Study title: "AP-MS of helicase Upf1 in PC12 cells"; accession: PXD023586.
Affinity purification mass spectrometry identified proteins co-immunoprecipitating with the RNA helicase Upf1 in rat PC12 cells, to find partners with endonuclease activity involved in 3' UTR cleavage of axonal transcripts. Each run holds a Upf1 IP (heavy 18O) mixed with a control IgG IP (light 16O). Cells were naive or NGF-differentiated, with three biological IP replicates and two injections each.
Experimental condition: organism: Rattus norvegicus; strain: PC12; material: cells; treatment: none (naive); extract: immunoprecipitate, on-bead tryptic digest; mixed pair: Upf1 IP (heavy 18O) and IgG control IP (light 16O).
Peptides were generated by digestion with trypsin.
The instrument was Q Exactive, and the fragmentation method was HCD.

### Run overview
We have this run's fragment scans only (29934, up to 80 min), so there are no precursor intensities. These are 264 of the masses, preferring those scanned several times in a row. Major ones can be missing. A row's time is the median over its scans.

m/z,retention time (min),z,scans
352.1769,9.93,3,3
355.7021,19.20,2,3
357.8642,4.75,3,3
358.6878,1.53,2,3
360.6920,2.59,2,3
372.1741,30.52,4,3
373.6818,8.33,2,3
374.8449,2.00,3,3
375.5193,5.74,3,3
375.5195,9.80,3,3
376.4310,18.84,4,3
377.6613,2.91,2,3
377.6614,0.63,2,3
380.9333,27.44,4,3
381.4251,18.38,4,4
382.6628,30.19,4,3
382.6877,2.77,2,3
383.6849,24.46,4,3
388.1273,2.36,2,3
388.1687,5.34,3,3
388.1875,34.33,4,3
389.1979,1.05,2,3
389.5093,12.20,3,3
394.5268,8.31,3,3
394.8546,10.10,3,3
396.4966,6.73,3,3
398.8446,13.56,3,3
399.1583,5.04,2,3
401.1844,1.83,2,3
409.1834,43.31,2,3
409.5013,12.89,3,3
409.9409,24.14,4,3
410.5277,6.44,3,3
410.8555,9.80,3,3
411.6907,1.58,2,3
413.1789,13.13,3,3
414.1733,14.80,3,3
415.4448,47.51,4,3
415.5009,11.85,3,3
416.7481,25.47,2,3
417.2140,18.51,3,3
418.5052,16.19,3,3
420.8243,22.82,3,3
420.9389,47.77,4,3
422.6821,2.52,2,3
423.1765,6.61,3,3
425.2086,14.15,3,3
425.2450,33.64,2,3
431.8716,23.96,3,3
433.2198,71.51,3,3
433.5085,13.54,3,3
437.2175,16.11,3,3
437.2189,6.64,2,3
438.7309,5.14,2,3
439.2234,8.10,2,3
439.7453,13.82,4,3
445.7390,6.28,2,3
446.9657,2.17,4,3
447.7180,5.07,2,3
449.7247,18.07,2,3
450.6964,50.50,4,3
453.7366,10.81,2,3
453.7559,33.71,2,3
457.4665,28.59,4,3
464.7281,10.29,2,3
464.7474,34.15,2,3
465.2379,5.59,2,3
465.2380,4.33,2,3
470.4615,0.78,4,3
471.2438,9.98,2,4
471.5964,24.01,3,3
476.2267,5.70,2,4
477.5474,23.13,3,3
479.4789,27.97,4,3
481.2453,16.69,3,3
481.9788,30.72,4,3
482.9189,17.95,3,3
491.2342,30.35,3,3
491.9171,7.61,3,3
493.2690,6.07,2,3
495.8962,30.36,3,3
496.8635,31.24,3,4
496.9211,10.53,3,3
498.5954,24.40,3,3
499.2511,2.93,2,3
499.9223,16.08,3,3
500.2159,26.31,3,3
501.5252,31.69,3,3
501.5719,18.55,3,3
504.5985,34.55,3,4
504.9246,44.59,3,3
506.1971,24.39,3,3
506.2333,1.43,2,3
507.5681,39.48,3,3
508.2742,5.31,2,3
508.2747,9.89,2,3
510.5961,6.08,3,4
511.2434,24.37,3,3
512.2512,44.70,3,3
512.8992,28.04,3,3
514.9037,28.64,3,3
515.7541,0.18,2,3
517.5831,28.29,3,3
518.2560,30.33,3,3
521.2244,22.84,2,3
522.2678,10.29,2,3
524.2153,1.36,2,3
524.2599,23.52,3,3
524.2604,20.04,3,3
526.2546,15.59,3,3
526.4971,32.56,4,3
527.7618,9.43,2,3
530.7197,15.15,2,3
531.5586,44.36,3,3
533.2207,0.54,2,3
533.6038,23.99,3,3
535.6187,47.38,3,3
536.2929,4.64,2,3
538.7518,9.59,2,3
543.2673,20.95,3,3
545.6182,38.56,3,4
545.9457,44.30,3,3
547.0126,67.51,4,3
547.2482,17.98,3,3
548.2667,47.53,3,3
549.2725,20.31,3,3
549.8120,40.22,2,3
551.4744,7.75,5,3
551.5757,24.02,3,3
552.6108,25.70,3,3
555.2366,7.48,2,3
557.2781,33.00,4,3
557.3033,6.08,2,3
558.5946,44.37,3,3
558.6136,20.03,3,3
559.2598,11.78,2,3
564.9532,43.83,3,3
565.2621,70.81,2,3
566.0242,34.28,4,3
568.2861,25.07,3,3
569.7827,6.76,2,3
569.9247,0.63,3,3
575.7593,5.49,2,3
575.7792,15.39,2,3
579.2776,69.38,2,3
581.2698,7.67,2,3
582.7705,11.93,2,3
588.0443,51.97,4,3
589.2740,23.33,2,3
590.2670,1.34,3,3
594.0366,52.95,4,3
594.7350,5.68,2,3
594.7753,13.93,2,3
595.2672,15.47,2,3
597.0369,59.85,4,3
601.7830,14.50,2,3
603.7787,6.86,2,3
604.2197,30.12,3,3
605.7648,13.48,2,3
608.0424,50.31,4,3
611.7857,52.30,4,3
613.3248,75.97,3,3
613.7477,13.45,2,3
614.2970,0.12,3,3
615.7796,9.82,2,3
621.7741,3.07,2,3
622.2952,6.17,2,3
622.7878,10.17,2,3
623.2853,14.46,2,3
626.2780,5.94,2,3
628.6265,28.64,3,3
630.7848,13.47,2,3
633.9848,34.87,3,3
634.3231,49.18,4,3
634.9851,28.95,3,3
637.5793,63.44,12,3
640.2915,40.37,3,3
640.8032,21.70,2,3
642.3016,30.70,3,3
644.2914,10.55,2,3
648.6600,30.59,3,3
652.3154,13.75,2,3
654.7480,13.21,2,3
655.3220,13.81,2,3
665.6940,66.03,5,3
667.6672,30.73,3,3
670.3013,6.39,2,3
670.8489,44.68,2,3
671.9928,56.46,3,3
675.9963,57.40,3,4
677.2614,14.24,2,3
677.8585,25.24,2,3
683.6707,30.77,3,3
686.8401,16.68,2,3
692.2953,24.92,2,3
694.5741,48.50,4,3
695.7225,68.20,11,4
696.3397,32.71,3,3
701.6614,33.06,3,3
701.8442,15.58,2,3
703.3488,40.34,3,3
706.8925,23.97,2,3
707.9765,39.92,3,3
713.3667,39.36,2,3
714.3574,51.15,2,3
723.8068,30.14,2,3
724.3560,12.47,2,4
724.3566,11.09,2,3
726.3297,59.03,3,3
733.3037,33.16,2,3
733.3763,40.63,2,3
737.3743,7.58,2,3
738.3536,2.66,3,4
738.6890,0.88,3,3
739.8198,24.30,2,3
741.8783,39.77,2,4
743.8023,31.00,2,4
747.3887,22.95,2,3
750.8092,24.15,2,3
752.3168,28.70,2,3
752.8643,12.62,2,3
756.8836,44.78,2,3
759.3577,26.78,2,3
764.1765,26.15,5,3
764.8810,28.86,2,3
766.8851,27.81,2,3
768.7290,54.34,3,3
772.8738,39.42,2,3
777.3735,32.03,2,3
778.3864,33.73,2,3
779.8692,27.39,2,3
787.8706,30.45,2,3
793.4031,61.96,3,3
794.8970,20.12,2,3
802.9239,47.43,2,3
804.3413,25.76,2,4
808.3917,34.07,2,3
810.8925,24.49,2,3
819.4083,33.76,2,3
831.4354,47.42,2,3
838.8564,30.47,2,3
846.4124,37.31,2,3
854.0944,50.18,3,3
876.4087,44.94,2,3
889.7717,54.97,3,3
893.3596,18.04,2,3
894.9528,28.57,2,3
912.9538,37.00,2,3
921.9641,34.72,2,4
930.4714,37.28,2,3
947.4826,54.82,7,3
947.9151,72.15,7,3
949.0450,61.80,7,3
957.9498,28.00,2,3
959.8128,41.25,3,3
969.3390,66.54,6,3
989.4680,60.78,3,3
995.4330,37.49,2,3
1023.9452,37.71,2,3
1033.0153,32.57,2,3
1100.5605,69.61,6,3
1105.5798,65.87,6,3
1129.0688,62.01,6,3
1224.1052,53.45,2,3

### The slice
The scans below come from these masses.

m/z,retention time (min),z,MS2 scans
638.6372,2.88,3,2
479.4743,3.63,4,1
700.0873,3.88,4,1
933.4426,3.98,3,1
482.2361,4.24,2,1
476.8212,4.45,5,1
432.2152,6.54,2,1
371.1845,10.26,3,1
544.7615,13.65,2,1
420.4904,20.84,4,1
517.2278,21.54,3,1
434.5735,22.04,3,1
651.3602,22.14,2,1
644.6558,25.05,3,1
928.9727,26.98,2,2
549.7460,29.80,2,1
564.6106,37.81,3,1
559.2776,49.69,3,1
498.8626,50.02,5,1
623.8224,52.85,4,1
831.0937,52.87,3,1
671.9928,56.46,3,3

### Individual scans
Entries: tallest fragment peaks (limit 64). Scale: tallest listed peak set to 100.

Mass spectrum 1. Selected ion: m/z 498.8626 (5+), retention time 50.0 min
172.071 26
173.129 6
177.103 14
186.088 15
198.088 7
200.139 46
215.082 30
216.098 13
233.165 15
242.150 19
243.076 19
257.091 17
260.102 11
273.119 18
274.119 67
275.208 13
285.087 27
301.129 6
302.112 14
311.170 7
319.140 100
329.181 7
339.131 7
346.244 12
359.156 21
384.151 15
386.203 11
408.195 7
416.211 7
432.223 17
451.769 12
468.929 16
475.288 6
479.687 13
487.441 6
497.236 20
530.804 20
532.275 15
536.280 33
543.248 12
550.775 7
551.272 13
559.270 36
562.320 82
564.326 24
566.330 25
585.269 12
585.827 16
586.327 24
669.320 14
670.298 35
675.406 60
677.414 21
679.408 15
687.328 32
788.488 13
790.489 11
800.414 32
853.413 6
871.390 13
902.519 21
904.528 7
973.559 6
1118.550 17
Annotation: 319.140 b3, 562.320 y5, 675.406 y6, 172.071 b2, 359.156 internal KDD, 530.804 y10²⁺, 273.119 internal SAN, 432.223 b4, 1118.550 b10, 585.827 y11-H2O²⁺, 302.112 b3-NH3, 275.208 y2, 788.488 y7, 346.244 y3, 451.769 y8²⁺, 386.203 internal SANL, 416.211 internal SEAK, 329.181 internal IQS, 550.775 b10-H2O²⁺, 311.170 internal IQS-H2O, 973.559 y9, 301.129 b3-H2O, 475.288 y4
Best match: NGFIQSLKDDPSQSANLLSEAKK
Confidence in the match: very high
Could also be: none found

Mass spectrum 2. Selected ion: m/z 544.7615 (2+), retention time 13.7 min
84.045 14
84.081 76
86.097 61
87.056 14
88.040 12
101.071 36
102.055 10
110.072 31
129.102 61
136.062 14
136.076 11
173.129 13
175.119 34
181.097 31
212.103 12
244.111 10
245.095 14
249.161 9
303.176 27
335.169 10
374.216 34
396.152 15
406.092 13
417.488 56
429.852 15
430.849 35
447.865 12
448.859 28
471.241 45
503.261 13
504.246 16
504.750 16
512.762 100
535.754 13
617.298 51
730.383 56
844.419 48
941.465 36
Annotation: 512.762 parent-CH4SO²⁺, 86.097 immonium L/I, 730.383 y6, 617.298 y5, 844.419 y7, 471.241 y8²⁺, 101.071 immonium Q, 941.465 y8, 175.119 y1, 374.216 y3, 181.097 b2-CH4SO, 303.176 y2, 245.095 b2, 84.045 immonium E-H2O, 87.056 immonium N, 503.261 y4, 535.754 parent-H2O²⁺, 102.055 immonium E
Best match: M(+15.99)PNLNEAQR
Confidence in the match: very high
Could also be: none found

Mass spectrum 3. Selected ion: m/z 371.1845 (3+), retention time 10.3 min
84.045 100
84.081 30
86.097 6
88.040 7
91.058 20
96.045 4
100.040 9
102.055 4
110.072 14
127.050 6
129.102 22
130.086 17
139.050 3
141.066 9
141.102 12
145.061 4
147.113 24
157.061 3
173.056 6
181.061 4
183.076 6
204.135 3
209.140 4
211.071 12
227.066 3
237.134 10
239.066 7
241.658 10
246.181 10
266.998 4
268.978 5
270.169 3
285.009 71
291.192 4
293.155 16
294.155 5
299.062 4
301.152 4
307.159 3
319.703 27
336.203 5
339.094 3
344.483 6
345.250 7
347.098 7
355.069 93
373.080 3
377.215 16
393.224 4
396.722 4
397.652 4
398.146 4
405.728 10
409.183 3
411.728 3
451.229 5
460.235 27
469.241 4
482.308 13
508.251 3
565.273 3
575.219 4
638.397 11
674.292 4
Annotation: 84.045 immonium E-H2O, 84.081 immonium K-NH3, 319.703 y6²⁺, 147.113 y1, 129.102 y1-H2O, 130.086 y1-NH3, 110.072 immonium H, 482.308 y4, 638.397 y6, 246.181 y2, 241.658 y4²⁺, 88.040 immonium D, 345.250 y3, 102.055 a1, 291.192 y5²⁺, 227.066 b2-H2O
Best match: EDDNGVHVVK
Confidence in the match: very high
Could also be: none found

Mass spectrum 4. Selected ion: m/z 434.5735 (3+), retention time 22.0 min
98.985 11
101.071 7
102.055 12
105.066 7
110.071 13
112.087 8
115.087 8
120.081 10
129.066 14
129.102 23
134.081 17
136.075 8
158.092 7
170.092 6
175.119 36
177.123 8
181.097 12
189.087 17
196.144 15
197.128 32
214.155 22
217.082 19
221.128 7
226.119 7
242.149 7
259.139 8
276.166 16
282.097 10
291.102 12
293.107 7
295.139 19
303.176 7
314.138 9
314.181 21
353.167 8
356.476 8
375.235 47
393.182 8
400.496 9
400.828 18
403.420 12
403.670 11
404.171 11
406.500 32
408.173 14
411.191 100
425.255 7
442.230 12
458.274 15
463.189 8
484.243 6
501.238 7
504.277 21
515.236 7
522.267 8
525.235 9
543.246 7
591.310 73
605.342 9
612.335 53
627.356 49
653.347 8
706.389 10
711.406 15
Annotation: 591.310 y5, 612.335 b6, 375.235 y3, 175.119 y1, 504.277 y4, 276.166 y2, 711.406 b7, 442.230 b4, 102.055 immonium E, 259.139 y2-NH3, 112.087 immonium R-NH3, 105.066 b2-NH3²⁺, 158.092 y1-NH3, 484.243 internal PTDLG
Best match: KPTDLGVSEVTR
Confidence in the match: very high
Could also be: none found

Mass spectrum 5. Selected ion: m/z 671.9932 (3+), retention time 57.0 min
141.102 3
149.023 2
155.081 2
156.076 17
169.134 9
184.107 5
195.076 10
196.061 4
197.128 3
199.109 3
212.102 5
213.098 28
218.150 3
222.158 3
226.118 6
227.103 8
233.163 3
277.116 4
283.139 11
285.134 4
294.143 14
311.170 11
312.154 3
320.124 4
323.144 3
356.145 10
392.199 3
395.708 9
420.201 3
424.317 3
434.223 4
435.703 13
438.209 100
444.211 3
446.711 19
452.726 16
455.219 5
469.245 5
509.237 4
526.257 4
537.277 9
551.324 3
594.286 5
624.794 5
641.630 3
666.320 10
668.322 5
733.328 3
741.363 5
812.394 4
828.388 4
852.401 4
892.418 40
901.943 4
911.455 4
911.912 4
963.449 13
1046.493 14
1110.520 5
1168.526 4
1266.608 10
Annotation: 438.209 y4, 892.418 y8, 213.098 y2, 446.711 y8²⁺, 156.076 y1, 452.726 b8²⁺, 294.143 b3-NH3, 963.449 y9, 283.139 internal PQG, 311.170 b3, 356.145 internal PEE, 666.320 y6, 195.076 b2-NH3, 537.277 y5, 169.134 internal PV-CO, 227.103 internal PE, 226.118 internal PQ, 212.102 b2, 1110.520 y10, 184.107 a2, 668.322 b6, 852.401 y15²⁺, 526.257 b9²⁺, 901.943 y16²⁺, 285.134 internal HF, 197.128 internal PV, 312.154 internal PVD, 199.109 internal PE-CO, 444.211 b8-NH3²⁺, 323.144 y3-H2O, 420.201 y4-H2O
Best match: NPVDEIVHFAPEEVPQGH
Confidence in the match: very high
Could also be: none found

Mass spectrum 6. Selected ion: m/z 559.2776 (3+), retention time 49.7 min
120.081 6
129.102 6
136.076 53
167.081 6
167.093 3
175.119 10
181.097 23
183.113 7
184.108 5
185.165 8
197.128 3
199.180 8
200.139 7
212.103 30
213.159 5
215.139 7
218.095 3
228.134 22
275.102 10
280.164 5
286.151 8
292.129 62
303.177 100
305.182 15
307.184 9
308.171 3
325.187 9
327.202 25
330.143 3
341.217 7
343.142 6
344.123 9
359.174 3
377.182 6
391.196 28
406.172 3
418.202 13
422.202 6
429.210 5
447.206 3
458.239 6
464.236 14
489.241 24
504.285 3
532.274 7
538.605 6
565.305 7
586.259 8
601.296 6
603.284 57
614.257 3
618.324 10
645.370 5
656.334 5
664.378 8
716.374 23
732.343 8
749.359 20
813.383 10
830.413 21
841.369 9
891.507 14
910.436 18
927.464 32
Annotation: 303.177 y2, 292.129 b2, 603.284 y5, 136.076 immonium Y, 927.464 y8, 212.103 internal PN, 391.196 b3, 327.202 internal VLN, 489.241 y4, 716.374 y6, 228.134 internal QV, 830.413 y7, 749.359 b6, 910.436 y8-NH3, 464.236 y8²⁺, 418.202 y3, 175.119 y1, 618.324 b5, 275.102 b2-NH3, 813.383 y7-NH3, 325.187 internal PNL, 286.151 y2-NH3, 732.343 b6-NH3, 586.259 y5-NH3, 185.165 internal VL-CO, 341.217 internal QVL, 200.139 internal QV-CO, 343.142 internal NMP, 601.296 b5-NH3, 184.108 internal PN-CO, 213.159 internal VL, 359.174 internal LNM, 504.285 b4
Best match: YQVLNMPNLNADQR
Confidence in the match: very high
Could also be: none found

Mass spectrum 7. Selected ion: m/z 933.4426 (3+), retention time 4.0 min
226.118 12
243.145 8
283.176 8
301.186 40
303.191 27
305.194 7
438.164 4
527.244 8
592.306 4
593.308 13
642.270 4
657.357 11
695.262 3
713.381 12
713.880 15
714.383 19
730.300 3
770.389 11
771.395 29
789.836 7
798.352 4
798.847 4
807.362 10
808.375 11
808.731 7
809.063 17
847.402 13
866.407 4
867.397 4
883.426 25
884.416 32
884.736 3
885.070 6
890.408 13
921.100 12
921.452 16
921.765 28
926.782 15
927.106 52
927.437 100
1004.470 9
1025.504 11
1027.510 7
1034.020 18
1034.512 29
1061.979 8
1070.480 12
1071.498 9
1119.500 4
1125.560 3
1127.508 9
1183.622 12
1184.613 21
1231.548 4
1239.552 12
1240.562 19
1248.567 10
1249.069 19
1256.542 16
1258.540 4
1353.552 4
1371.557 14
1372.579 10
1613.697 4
Annotation: 927.437 parent-NH3³⁺+i, 927.106 parent-NH3³⁺, 301.186 y3, 884.416 y8-NH3, 1034.512 y19²⁺+i, 883.426 y8-H2O, 714.383 y13²⁺+2i, 1249.069 b22²⁺+i, 1034.020 y19²⁺, 1256.542 b11, 926.782 parent-H2O³⁺, 713.880 y13²⁺+i, 1371.557 b12, 1239.552 b22-H2O²⁺, 1183.622 y11, 713.381 y13²⁺, 1070.480 b19²⁺, 1025.504 y19-NH3²⁺, 657.357 y6, 807.362 b14²⁺, 1248.567 b22²⁺, 1127.508 b20²⁺, 527.244 internal PGKED, 283.176 y3-H2O, 1061.979 b19-NH3²⁺, 1353.552 b12-H2O, 798.847 b14-NH3²⁺, 1613.697 b14, 642.270 internal PGKEDN(+0.98), 592.306 y11²⁺, 798.352 b14-H2O²⁺, 730.300 b6
Best match: EEDNNKPGKEDN(+0.98)NKPGKEDNNKPGK via the M+2 peak
Confidence in the match: moderate
Could also be: none found

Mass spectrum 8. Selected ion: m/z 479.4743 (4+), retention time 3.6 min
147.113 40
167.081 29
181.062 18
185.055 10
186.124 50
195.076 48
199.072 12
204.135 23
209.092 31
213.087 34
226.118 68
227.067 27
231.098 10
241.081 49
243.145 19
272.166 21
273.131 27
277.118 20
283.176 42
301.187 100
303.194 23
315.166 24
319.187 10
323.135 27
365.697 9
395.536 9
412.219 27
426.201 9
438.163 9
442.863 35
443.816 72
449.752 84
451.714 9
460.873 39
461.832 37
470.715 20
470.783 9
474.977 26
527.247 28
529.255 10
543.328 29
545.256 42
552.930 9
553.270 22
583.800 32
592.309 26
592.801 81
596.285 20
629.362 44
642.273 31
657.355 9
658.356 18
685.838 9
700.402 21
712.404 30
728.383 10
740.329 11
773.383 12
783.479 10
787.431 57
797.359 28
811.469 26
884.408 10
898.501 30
Annotation: 301.187 y3, 592.801 y11²⁺, 186.124 y2-H2O, 241.081 b2-H2O, 283.176 y3-H2O, 147.113 y1, 583.800 y11-H2O²⁺, 642.273 internal PGKEDN(+0.98), 543.328 y5, 527.247 internal PGKED, 412.219 internal PGKE, 474.977 parent-H2O⁴⁺, 315.166 internal GKE, 204.135 y2, 272.166 y5²⁺, 658.356 y6, 773.383 y7, 231.098 a2, 884.408 y8-H2O, 395.536 y11³⁺, 552.930 y15³⁺, 451.714 y8²⁺
Best match: EEDN(+0.98)NKPGKEDN(+0.98)NKPGK
Confidence in the match: low
Could also be: EEDNN(+0.98)KPGKEDN(+0.98)NKPGK (low); EEDNNKPGKEDN(+0.98)NKPGK via the M+1 peak (very low)

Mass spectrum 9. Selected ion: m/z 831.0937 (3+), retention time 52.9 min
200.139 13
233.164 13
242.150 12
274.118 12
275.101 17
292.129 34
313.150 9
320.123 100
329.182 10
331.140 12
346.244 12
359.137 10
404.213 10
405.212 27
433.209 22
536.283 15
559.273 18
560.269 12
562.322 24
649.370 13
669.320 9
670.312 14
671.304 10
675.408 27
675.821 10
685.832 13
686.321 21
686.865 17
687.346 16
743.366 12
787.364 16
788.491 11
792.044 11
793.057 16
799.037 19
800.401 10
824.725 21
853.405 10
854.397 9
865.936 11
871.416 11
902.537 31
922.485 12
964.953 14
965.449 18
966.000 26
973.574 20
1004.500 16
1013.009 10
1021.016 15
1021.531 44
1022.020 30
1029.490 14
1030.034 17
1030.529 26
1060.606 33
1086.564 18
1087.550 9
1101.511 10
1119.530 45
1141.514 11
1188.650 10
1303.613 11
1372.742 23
Relative to scan 1, this peptide measures about 0.98 Da heavier. Recurring here: scan 1's y3, y5, y6, y7 and y9. Shifted by that mass: that scan's b3 to 320.123, b4 to 433.209, b10 to 1119.530.
Annotation: 320.123 b3, 1119.530 b10, 1021.531 y19-NH3²⁺, 292.129 a3, 1060.606 y10, 902.537 y8, 675.408 y6, 405.212 a4, 966.000 y18²⁺, 1030.529 y19²⁺+i, 562.322 y5, 1372.742 y13, 433.209 b4, 973.574 y9, 1086.564 y20²⁺, 686.865 y13²⁺, 1030.034 y19²⁺, 1004.500 b9, 1021.016 y19-H2O²⁺, 200.139 internal AK, 560.269 b10²⁺, 242.150 internal IQ, 743.366 b7-H2O, 922.485 y17²⁺, 346.244 y3, 1303.613 b12, 865.936 y16²⁺, 788.491 y7, 1188.650 y11, 1101.511 b10-H2O, 329.182 internal IQS, 313.150 internal PSQ
Best match: N(+0.98)GFIQSLKDDPSQSANLLSEAKK
Confidence in the match: very high
Could also be: none found

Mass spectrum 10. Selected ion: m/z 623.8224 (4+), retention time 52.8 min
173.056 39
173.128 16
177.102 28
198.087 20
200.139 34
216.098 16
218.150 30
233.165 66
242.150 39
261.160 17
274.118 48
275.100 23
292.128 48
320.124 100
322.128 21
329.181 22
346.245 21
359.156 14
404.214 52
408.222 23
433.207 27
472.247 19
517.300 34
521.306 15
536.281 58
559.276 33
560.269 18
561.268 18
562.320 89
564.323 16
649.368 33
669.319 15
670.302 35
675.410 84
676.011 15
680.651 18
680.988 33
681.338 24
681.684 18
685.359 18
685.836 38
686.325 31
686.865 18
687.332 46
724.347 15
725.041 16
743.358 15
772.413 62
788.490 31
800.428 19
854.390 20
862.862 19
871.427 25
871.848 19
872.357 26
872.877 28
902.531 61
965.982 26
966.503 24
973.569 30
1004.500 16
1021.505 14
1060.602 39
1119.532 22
Annotation: 320.124 b3, 562.320 y5, 675.410 y6, 902.531 y8, 292.128 a3, 173.056 b2, 1060.602 y10, 788.490 y7, 973.569 y9, 433.207 b4, 1119.532 b10, 329.181 internal IQS, 346.245 y3, 561.268 b5, 560.269 b10²⁺, 1004.500 b9, 359.156 internal KDD
Best match: N(+0.98)GFIQSLKDDPSQSANLLSEAKK via the M+1 peak
Confidence in the match: high
Could also be: none found

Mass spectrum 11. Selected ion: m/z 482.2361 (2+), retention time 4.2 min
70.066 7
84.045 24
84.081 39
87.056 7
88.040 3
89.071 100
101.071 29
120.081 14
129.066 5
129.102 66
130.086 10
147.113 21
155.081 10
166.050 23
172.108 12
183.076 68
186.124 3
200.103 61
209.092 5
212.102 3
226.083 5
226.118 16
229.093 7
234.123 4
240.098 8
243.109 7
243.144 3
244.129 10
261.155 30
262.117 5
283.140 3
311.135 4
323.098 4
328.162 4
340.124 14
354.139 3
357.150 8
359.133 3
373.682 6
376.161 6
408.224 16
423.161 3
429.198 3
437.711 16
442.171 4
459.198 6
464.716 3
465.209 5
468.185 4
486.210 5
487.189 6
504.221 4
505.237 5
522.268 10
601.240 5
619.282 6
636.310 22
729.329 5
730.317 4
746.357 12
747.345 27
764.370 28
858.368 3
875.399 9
Annotation: 183.076 b2-NH3, 129.102 y1-H2O, 200.103 b2, 84.081 immonium K-NH3, 261.155 y2, 101.071 immonium Q, 764.370 y6, 747.345 y6-NH3, 84.045 immonium Q-NH3, 636.310 y5, 147.113 y1, 408.224 y3, 120.081 immonium F, 172.108 a2, 522.268 y4, 130.086 y1-NH3, 244.129 y2-NH3, 875.399 y7-NH3, 357.150 internal QNN, 229.093 internal NN, 243.109 internal QN, 87.056 immonium N, 376.161 internal NNF, 619.282 y5-NH3, 505.237 y4-NH3, 262.117 internal NF, 504.221 internal QNNF, 328.162 b3, 234.123 internal NF-CO, 311.135 b3-NH3, 243.144 y2-H2O
Best match: AQQNNFNK
Confidence in the match: very high
Could also be: none found

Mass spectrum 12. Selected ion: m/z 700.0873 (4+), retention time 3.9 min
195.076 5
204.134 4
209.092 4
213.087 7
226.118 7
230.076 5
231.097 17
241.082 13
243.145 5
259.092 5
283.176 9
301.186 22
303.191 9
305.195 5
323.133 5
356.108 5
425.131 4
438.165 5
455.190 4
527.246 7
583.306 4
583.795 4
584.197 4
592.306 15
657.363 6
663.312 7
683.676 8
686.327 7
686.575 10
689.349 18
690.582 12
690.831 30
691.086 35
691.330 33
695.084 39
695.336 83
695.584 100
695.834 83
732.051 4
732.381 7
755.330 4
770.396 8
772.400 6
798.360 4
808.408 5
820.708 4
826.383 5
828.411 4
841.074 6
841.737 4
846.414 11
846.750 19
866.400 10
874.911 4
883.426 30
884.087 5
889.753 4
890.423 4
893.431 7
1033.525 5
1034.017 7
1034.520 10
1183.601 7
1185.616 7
Annotation: 695.584 parent-NH3⁴⁺+i, 695.834 parent-NH3⁴⁺+2i, 695.336 parent-NH3⁴⁺, 695.084 parent-H2O⁴⁺, 883.426 y8-H2O, 301.186 y3, 846.750 y23³⁺+i, 689.349 y19³⁺, 231.097 a2, 592.306 y11²⁺, 241.082 b2-H2O, 846.414 y23³⁺, 283.176 y3-H2O, 770.396 y14²⁺, 1183.601 y11, 732.381 y20³⁺+i, 527.246 internal PGKED, 772.400 y7, 657.363 y6, 259.092 b2, 1033.525 y19²⁺, 356.108 b3-H2O, 583.306 y11-H2O²⁺, 583.795 y11-NH3²⁺, 798.360 b14-NH3²⁺, 204.134 y2, 584.197 b5-H2O, 732.051 y20³⁺
Best match: EEDNNKPGKEDNNKPGKEDNNKPGK via the M+2 peak
Confidence in the match: high
Could also be: none found

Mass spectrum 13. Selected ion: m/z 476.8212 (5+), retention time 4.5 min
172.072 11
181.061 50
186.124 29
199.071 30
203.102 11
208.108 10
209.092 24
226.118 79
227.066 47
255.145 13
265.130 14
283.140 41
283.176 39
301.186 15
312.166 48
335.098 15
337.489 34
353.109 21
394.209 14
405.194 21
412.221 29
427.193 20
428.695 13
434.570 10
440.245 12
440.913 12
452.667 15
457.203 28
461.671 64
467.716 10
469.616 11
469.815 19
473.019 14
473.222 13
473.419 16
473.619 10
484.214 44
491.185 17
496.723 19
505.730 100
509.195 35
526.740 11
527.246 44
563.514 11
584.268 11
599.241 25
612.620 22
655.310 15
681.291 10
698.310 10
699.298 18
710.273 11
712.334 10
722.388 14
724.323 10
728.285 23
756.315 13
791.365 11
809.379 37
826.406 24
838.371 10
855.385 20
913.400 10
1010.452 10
Annotation: 505.730 y10²⁺, 312.166 y3, 227.066 b2-H2O, 484.214 y5, 527.246 internal PGKED, 283.176 internal KPG, 809.379 b8-NH3, 337.489 y10³⁺, 412.221 internal PGKE, 186.124 internal GK, 457.203 y9²⁺, 599.241 y6, 826.406 b8, 728.285 y7, 612.620 y18³⁺, 405.194 b8-NH3²⁺, 427.193 y4, 496.723 y10-H2O²⁺, 473.419 parent-H2O⁵⁺+2i, 655.310 y13²⁺, 473.019 parent-H2O⁵⁺, 428.695 y8²⁺, 473.222 parent-H2O⁵⁺+i, 255.145 y2, 584.268 internal PGKEDG, 526.740 b10-H2O²⁺, 172.072 internal GN, 710.273 y7-H2O, 698.310 b7, 913.400 y9, 712.334 y21³⁺, 838.371 y8-H2O, 473.619 parent-H2O⁵⁺+3i, 1010.452 y10
Best match: EDGNKPGKEDGNKPGKEDGN(+0.98)GVH via the M+1 peak
Confidence in the match: moderate
Could also be: EDGN(+0.98)KPGKEDGNKPGKEDGN(+0.98)GVH (very low)
The extra dalton could be deamidation or an isotope peak.

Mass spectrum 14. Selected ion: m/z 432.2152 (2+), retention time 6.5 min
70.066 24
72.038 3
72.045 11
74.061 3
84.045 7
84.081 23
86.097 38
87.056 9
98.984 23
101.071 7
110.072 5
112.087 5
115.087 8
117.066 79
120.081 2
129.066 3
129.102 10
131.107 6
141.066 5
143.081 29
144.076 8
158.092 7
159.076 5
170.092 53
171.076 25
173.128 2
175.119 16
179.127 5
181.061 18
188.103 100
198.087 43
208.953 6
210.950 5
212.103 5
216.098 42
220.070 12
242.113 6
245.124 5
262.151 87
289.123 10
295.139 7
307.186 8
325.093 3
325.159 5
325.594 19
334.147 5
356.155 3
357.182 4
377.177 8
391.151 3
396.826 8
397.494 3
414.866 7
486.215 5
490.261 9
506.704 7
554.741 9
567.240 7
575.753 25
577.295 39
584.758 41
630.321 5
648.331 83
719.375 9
Annotation: 188.103 a2, 262.151 y2, 648.331 y6, 198.087 b2-H2O, 216.098 b2, 577.295 y5, 86.097 immonium L/I, 175.119 y1, 490.261 y4, 87.056 a1, 377.177 y3, 158.092 y1-NH3, 630.321 y6-H2O, 112.087 immonium R-NH3, 141.066 internal AS-H2O, 159.076 internal AS, 245.124 y2-NH3, 74.061 immonium T, 356.155 b4-H2O
Best match: NTASLN(+0.98)SR
Confidence in the match: very high
Could also be: none found

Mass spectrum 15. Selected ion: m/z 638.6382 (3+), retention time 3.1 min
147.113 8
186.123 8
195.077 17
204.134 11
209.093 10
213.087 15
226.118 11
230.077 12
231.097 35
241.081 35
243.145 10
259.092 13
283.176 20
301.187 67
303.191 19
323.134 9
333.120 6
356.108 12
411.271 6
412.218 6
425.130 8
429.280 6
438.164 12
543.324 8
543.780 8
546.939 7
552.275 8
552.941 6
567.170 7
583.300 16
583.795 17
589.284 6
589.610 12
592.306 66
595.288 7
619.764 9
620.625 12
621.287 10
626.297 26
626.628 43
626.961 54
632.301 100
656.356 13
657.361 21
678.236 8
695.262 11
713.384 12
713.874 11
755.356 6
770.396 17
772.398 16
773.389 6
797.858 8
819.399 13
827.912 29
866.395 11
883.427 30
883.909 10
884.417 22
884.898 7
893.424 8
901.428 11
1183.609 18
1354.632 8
Annotation: 632.301 parent-H2O³⁺, 301.187 y3, 592.306 y11²⁺, 231.097 a2, 241.081 b2-H2O, 883.427 y8-H2O, 827.912 y15²⁺, 884.417 y8-NH3, 657.361 y6, 283.176 y3-H2O, 1183.609 y11, 770.396 y14²⁺, 583.795 y11-NH3²⁺, 772.398 y7, 583.300 y11-H2O²⁺, 259.092 b2, 819.399 y15-NH3²⁺, 656.356 y12²⁺, 230.077 internal DN, 713.384 y13²⁺, 356.108 b3-H2O, 204.134 y2, 901.428 y8, 883.909 b16²⁺, 243.145 internal NK, 619.764 b11-H2O²⁺, 797.858 b14-H2O²⁺, 552.275 y15³⁺, 543.780 y10²⁺, 543.324 y5, 147.113 y1, 186.123 y2-H2O, 595.288 y16³⁺, 411.271 y4-H2O, 429.280 y4, 412.218 internal PGKE, 755.356 y7-NH3
Best match: EEDNNKPGKEDNNKPGK via the M+1 peak
Confidence in the match: very high
Could also be: none found

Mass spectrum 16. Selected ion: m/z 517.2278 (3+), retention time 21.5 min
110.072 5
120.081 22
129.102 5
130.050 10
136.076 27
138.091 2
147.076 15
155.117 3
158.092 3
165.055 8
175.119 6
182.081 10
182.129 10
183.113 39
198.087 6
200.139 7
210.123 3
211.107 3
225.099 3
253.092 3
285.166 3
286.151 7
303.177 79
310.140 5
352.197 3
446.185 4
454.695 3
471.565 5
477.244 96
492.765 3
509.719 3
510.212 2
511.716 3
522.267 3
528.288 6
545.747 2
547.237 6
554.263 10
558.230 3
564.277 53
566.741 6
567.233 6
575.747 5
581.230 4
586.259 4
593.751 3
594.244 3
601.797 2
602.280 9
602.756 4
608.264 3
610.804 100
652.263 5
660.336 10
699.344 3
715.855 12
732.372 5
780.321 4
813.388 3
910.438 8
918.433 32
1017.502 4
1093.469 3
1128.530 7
Annotation: 136.076 immonium Y, 120.081 immonium F, 147.076 y1, 130.050 y1-NH3, 547.237 b10²⁺, 652.263 b6, 310.140 y2, 110.072 immonium H, 780.321 b7, 581.230 b5, 446.185 b8-NH3²⁺, 454.695 b8²⁺, 511.716 b9²⁺, 1093.469 b10
Best match: AQHDEAQQNAFYQ
Confidence in the match: high
Could also be: none found

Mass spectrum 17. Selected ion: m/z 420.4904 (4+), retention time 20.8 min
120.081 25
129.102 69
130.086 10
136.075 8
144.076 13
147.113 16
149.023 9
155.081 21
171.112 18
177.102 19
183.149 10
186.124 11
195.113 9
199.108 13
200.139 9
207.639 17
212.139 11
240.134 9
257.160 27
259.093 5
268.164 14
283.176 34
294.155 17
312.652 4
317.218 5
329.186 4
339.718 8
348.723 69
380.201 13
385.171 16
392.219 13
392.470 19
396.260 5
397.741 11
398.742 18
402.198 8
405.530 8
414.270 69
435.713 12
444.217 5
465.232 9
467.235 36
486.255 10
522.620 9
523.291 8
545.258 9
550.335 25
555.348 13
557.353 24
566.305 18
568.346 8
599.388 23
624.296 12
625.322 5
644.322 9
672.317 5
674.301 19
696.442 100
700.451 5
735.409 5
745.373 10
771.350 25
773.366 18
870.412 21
Annotation: 696.442 y7, 414.270 y4, 129.102 y1-H2O, 348.723 y7²⁺, 283.176 internal PGK, 550.335 internal PGKPGI, 599.388 y6, 392.470 y15⁴⁺+i, 207.639 y4²⁺, 147.113 y1, 385.171 internal PTGE, 268.164 internal PGI, 392.219 y15⁴⁺, 130.086 y1-NH3, 183.149 a2, 486.255 internal KEEV, 522.620 y15³⁺, 317.218 y3, 396.260 y4-H2O
Best match: LPTGEKEEVPGKPGIK
Confidence in the match: high
Could also be: none found

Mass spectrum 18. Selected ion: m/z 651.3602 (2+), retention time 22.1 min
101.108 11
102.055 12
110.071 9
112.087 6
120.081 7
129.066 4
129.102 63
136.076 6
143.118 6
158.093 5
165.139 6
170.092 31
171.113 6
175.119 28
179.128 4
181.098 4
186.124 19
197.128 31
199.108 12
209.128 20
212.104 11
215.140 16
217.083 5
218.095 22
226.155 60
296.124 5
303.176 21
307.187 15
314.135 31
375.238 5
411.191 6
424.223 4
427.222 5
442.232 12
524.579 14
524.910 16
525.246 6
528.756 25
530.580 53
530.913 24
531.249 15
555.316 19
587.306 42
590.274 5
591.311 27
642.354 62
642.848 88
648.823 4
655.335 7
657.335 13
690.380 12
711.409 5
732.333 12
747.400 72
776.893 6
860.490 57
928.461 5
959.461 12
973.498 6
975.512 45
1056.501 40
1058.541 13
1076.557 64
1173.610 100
Same neutral mass as scan 4, at another charge and at about the same time. Recurring here: that scan's b4, b7, y1, y3 and y5.
Annotation: 1173.610 y11, 642.848 parent-NH3²⁺, 747.400 y7, 1076.557 y10, 642.354 parent-H2O²⁺, 226.155 b2, 860.490 y8, 975.512 y9, 587.306 y11²⁺, 314.135 internal PTD, 175.119 y1, 591.311 y5, 209.128 b2-NH3, 555.316 b5, 1058.541 y10-H2O, 442.232 b4, 102.055 immonium E, 690.380 y6, 199.108 internal PT, 101.108 a1, 143.118 internal LG-CO, 171.113 internal LG, 112.087 immonium R-NH3, 375.238 y3, 427.222 internal PTDL, 217.083 internal TD, 711.409 b7, 296.124 internal PTD-H2O, 158.093 y1-NH3, 424.223 b4-H2O, 181.098 internal PT-H2O
Best match: KPTDLGVSEVTR
Confidence in the match: high
Could also be: none found

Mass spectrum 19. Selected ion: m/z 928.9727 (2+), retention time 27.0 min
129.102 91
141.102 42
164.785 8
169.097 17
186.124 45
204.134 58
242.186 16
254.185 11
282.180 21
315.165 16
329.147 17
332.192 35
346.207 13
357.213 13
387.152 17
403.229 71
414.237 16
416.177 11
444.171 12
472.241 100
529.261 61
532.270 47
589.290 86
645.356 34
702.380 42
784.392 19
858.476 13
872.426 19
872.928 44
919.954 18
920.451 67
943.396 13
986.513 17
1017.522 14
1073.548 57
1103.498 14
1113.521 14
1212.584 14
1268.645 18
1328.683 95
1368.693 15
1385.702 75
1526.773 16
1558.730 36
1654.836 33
Annotation: 472.241 b4, 129.102 y1-H2O, 1385.702 y13, 920.451 parent-NH3²⁺, 1073.548 y10, 532.270 y5, 645.356 y6, 872.426 y16²⁺, 784.392 b7, 919.954 parent-H2O²⁺, 329.147 internal EAQ, 986.513 y9, 242.186 b2, 1212.584 b11, 346.207 y3, 357.213 b3
Best match: LKDDPSQSNNLLGEAQK
Confidence in the match: very high
Could also be: none found

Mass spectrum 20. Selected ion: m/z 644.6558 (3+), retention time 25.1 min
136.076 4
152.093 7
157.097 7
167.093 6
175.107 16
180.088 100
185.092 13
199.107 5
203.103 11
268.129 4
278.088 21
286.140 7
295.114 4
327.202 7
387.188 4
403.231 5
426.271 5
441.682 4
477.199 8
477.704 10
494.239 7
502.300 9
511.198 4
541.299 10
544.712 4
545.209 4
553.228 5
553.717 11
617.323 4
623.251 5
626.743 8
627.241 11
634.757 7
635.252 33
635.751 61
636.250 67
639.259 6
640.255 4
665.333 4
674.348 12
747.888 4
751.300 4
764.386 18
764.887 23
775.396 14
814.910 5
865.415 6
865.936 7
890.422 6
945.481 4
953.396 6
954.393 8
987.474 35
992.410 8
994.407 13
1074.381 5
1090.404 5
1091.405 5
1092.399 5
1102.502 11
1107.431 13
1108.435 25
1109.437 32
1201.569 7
Annotation: 987.474 y9, 764.887 y14²⁺+i, 764.386 y14²⁺, 175.107 a2, 775.396 y7, 185.092 b2-H2O, 674.348 y6, 203.103 b2, 1102.502 y10, 541.299 internal PTKVD, 502.300 y4, 327.202 internal PTK, 286.140 b3-H2O, 1201.569 y11, 494.239 y9²⁺, 890.422 y8, 814.910 b16²⁺, 403.231 y3, 426.271 internal PTKV, 617.323 y5, 665.333 y12²⁺, 945.481 b9, 387.188 b4-H2O
Best match: TTTTPTKVDPDTGDVVER
Confidence in the match: very high
Could also be: none found

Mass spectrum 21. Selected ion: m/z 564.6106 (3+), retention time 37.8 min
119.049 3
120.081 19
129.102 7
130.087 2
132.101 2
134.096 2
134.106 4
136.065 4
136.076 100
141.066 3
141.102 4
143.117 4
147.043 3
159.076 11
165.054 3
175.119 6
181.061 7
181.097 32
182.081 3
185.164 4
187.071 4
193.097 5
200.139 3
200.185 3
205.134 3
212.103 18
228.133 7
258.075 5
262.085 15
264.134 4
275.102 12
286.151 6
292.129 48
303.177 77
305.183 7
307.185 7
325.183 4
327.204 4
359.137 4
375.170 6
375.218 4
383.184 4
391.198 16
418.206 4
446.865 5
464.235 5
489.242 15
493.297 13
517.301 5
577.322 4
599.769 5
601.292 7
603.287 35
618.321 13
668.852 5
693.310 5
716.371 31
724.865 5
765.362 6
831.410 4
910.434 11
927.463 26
Against scan 6, this peptide measures about 16.00 Da heavier. Recurring here: scan 6's y1, y2, y3, y4, y5, y6, y8 and y8²⁺. Shifted by that mass: that scan's b6 to 765.362.
Annotation: 136.076 immonium Y, 303.177 y2, 292.129 b2, 603.287 y5, 716.371 y6, 927.463 y8, 212.103 internal PN, 391.198 b3, 489.242 y4, 262.085 internal NM(+15.99), 618.321 b5, 275.102 b2-NH3, 910.434 y8-NH3, 159.076 internal AD-CO, 228.133 internal QV, 601.292 b5-NH3, 286.151 y2-NH3, 175.119 y1, 765.362 b6, 375.170 internal LNM(+15.99), 464.235 y8²⁺, 264.134 a2, 327.204 internal VLN, 418.206 y3, 187.071 internal AD, 359.137 internal NM(+15.99)P, 200.139 internal QV-CO
Best match: YQVLNM(+15.99)PNLNADQR
Confidence in the match: very high
Could also be: none found

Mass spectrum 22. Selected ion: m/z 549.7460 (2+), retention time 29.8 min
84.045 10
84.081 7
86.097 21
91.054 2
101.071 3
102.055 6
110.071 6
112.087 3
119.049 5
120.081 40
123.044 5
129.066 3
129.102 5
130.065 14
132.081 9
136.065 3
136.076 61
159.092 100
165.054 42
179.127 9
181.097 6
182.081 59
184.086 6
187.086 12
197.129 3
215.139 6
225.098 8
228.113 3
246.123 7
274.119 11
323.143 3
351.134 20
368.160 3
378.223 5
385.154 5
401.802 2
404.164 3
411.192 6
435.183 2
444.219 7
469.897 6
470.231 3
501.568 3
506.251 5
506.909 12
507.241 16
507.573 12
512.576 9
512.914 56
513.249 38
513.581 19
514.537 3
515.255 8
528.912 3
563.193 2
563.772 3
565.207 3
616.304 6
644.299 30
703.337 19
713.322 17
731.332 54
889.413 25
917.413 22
Annotation: 159.092 immonium W, 136.076 immonium Y, 182.081 y1, 731.332 b7, 644.299 b6, 889.413 a8, 917.413 b8, 703.337 a7, 713.322 b7-H2O, 84.045 immonium E-H2O, 515.255 b5, 444.219 b4, 616.304 a6, 102.055 immonium E, 112.087 immonium R-NH3, 368.160 y2
Best match: SRAEAESWY
Confidence in the match: very high
Could also be: none found

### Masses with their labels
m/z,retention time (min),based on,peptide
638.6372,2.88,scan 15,EEDNNKPGKEDNNKPGK via the M+1 peak
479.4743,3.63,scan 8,EEDN(+0.98)NKPGKEDN(+0.98)NKPGK (modification uncertain)
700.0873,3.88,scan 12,EEDNNKPGKEDNNKPGKEDNNKPGK via the M+2 peak
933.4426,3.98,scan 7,EEDNNKPGKEDN(+0.98)NKPGKEDNNKPGK via the M+2 peak (uncertain)
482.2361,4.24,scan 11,AQQNNFNK
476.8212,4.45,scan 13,EDGNKPGKEDGNKPGKEDGN(+0.98)GVH via the M+1 peak (uncertain)
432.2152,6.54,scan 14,NTASLN(+0.98)SR
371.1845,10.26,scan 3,EDDNGVHVVK
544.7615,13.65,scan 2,M(+15.99)PNLNEAQR
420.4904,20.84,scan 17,LPTGEKEEVPGKPGIK
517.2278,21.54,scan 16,AQHDEAQQNAFYQ
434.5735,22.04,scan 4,KPTDLGVSEVTR
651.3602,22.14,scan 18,KPTDLGVSEVTR
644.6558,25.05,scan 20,TTTTPTKVDPDTGDVVER
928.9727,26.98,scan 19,LKDDPSQSNNLLGEAQK
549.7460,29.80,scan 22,SRAEAESWY
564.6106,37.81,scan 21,YQVLNM(+15.99)PNLNADQR
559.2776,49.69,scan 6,YQVLNMPNLNADQR
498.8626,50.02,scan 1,NGFIQSLKDDPSQSANLLSEAKK
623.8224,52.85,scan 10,N(+0.98)GFIQSLKDDPSQSANLLSEAKK via the M+1 peak
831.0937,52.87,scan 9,N(+0.98)GFIQSLKDDPSQSANLLSEAKK
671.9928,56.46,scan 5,NPVDEIVHFAPEEVPQGH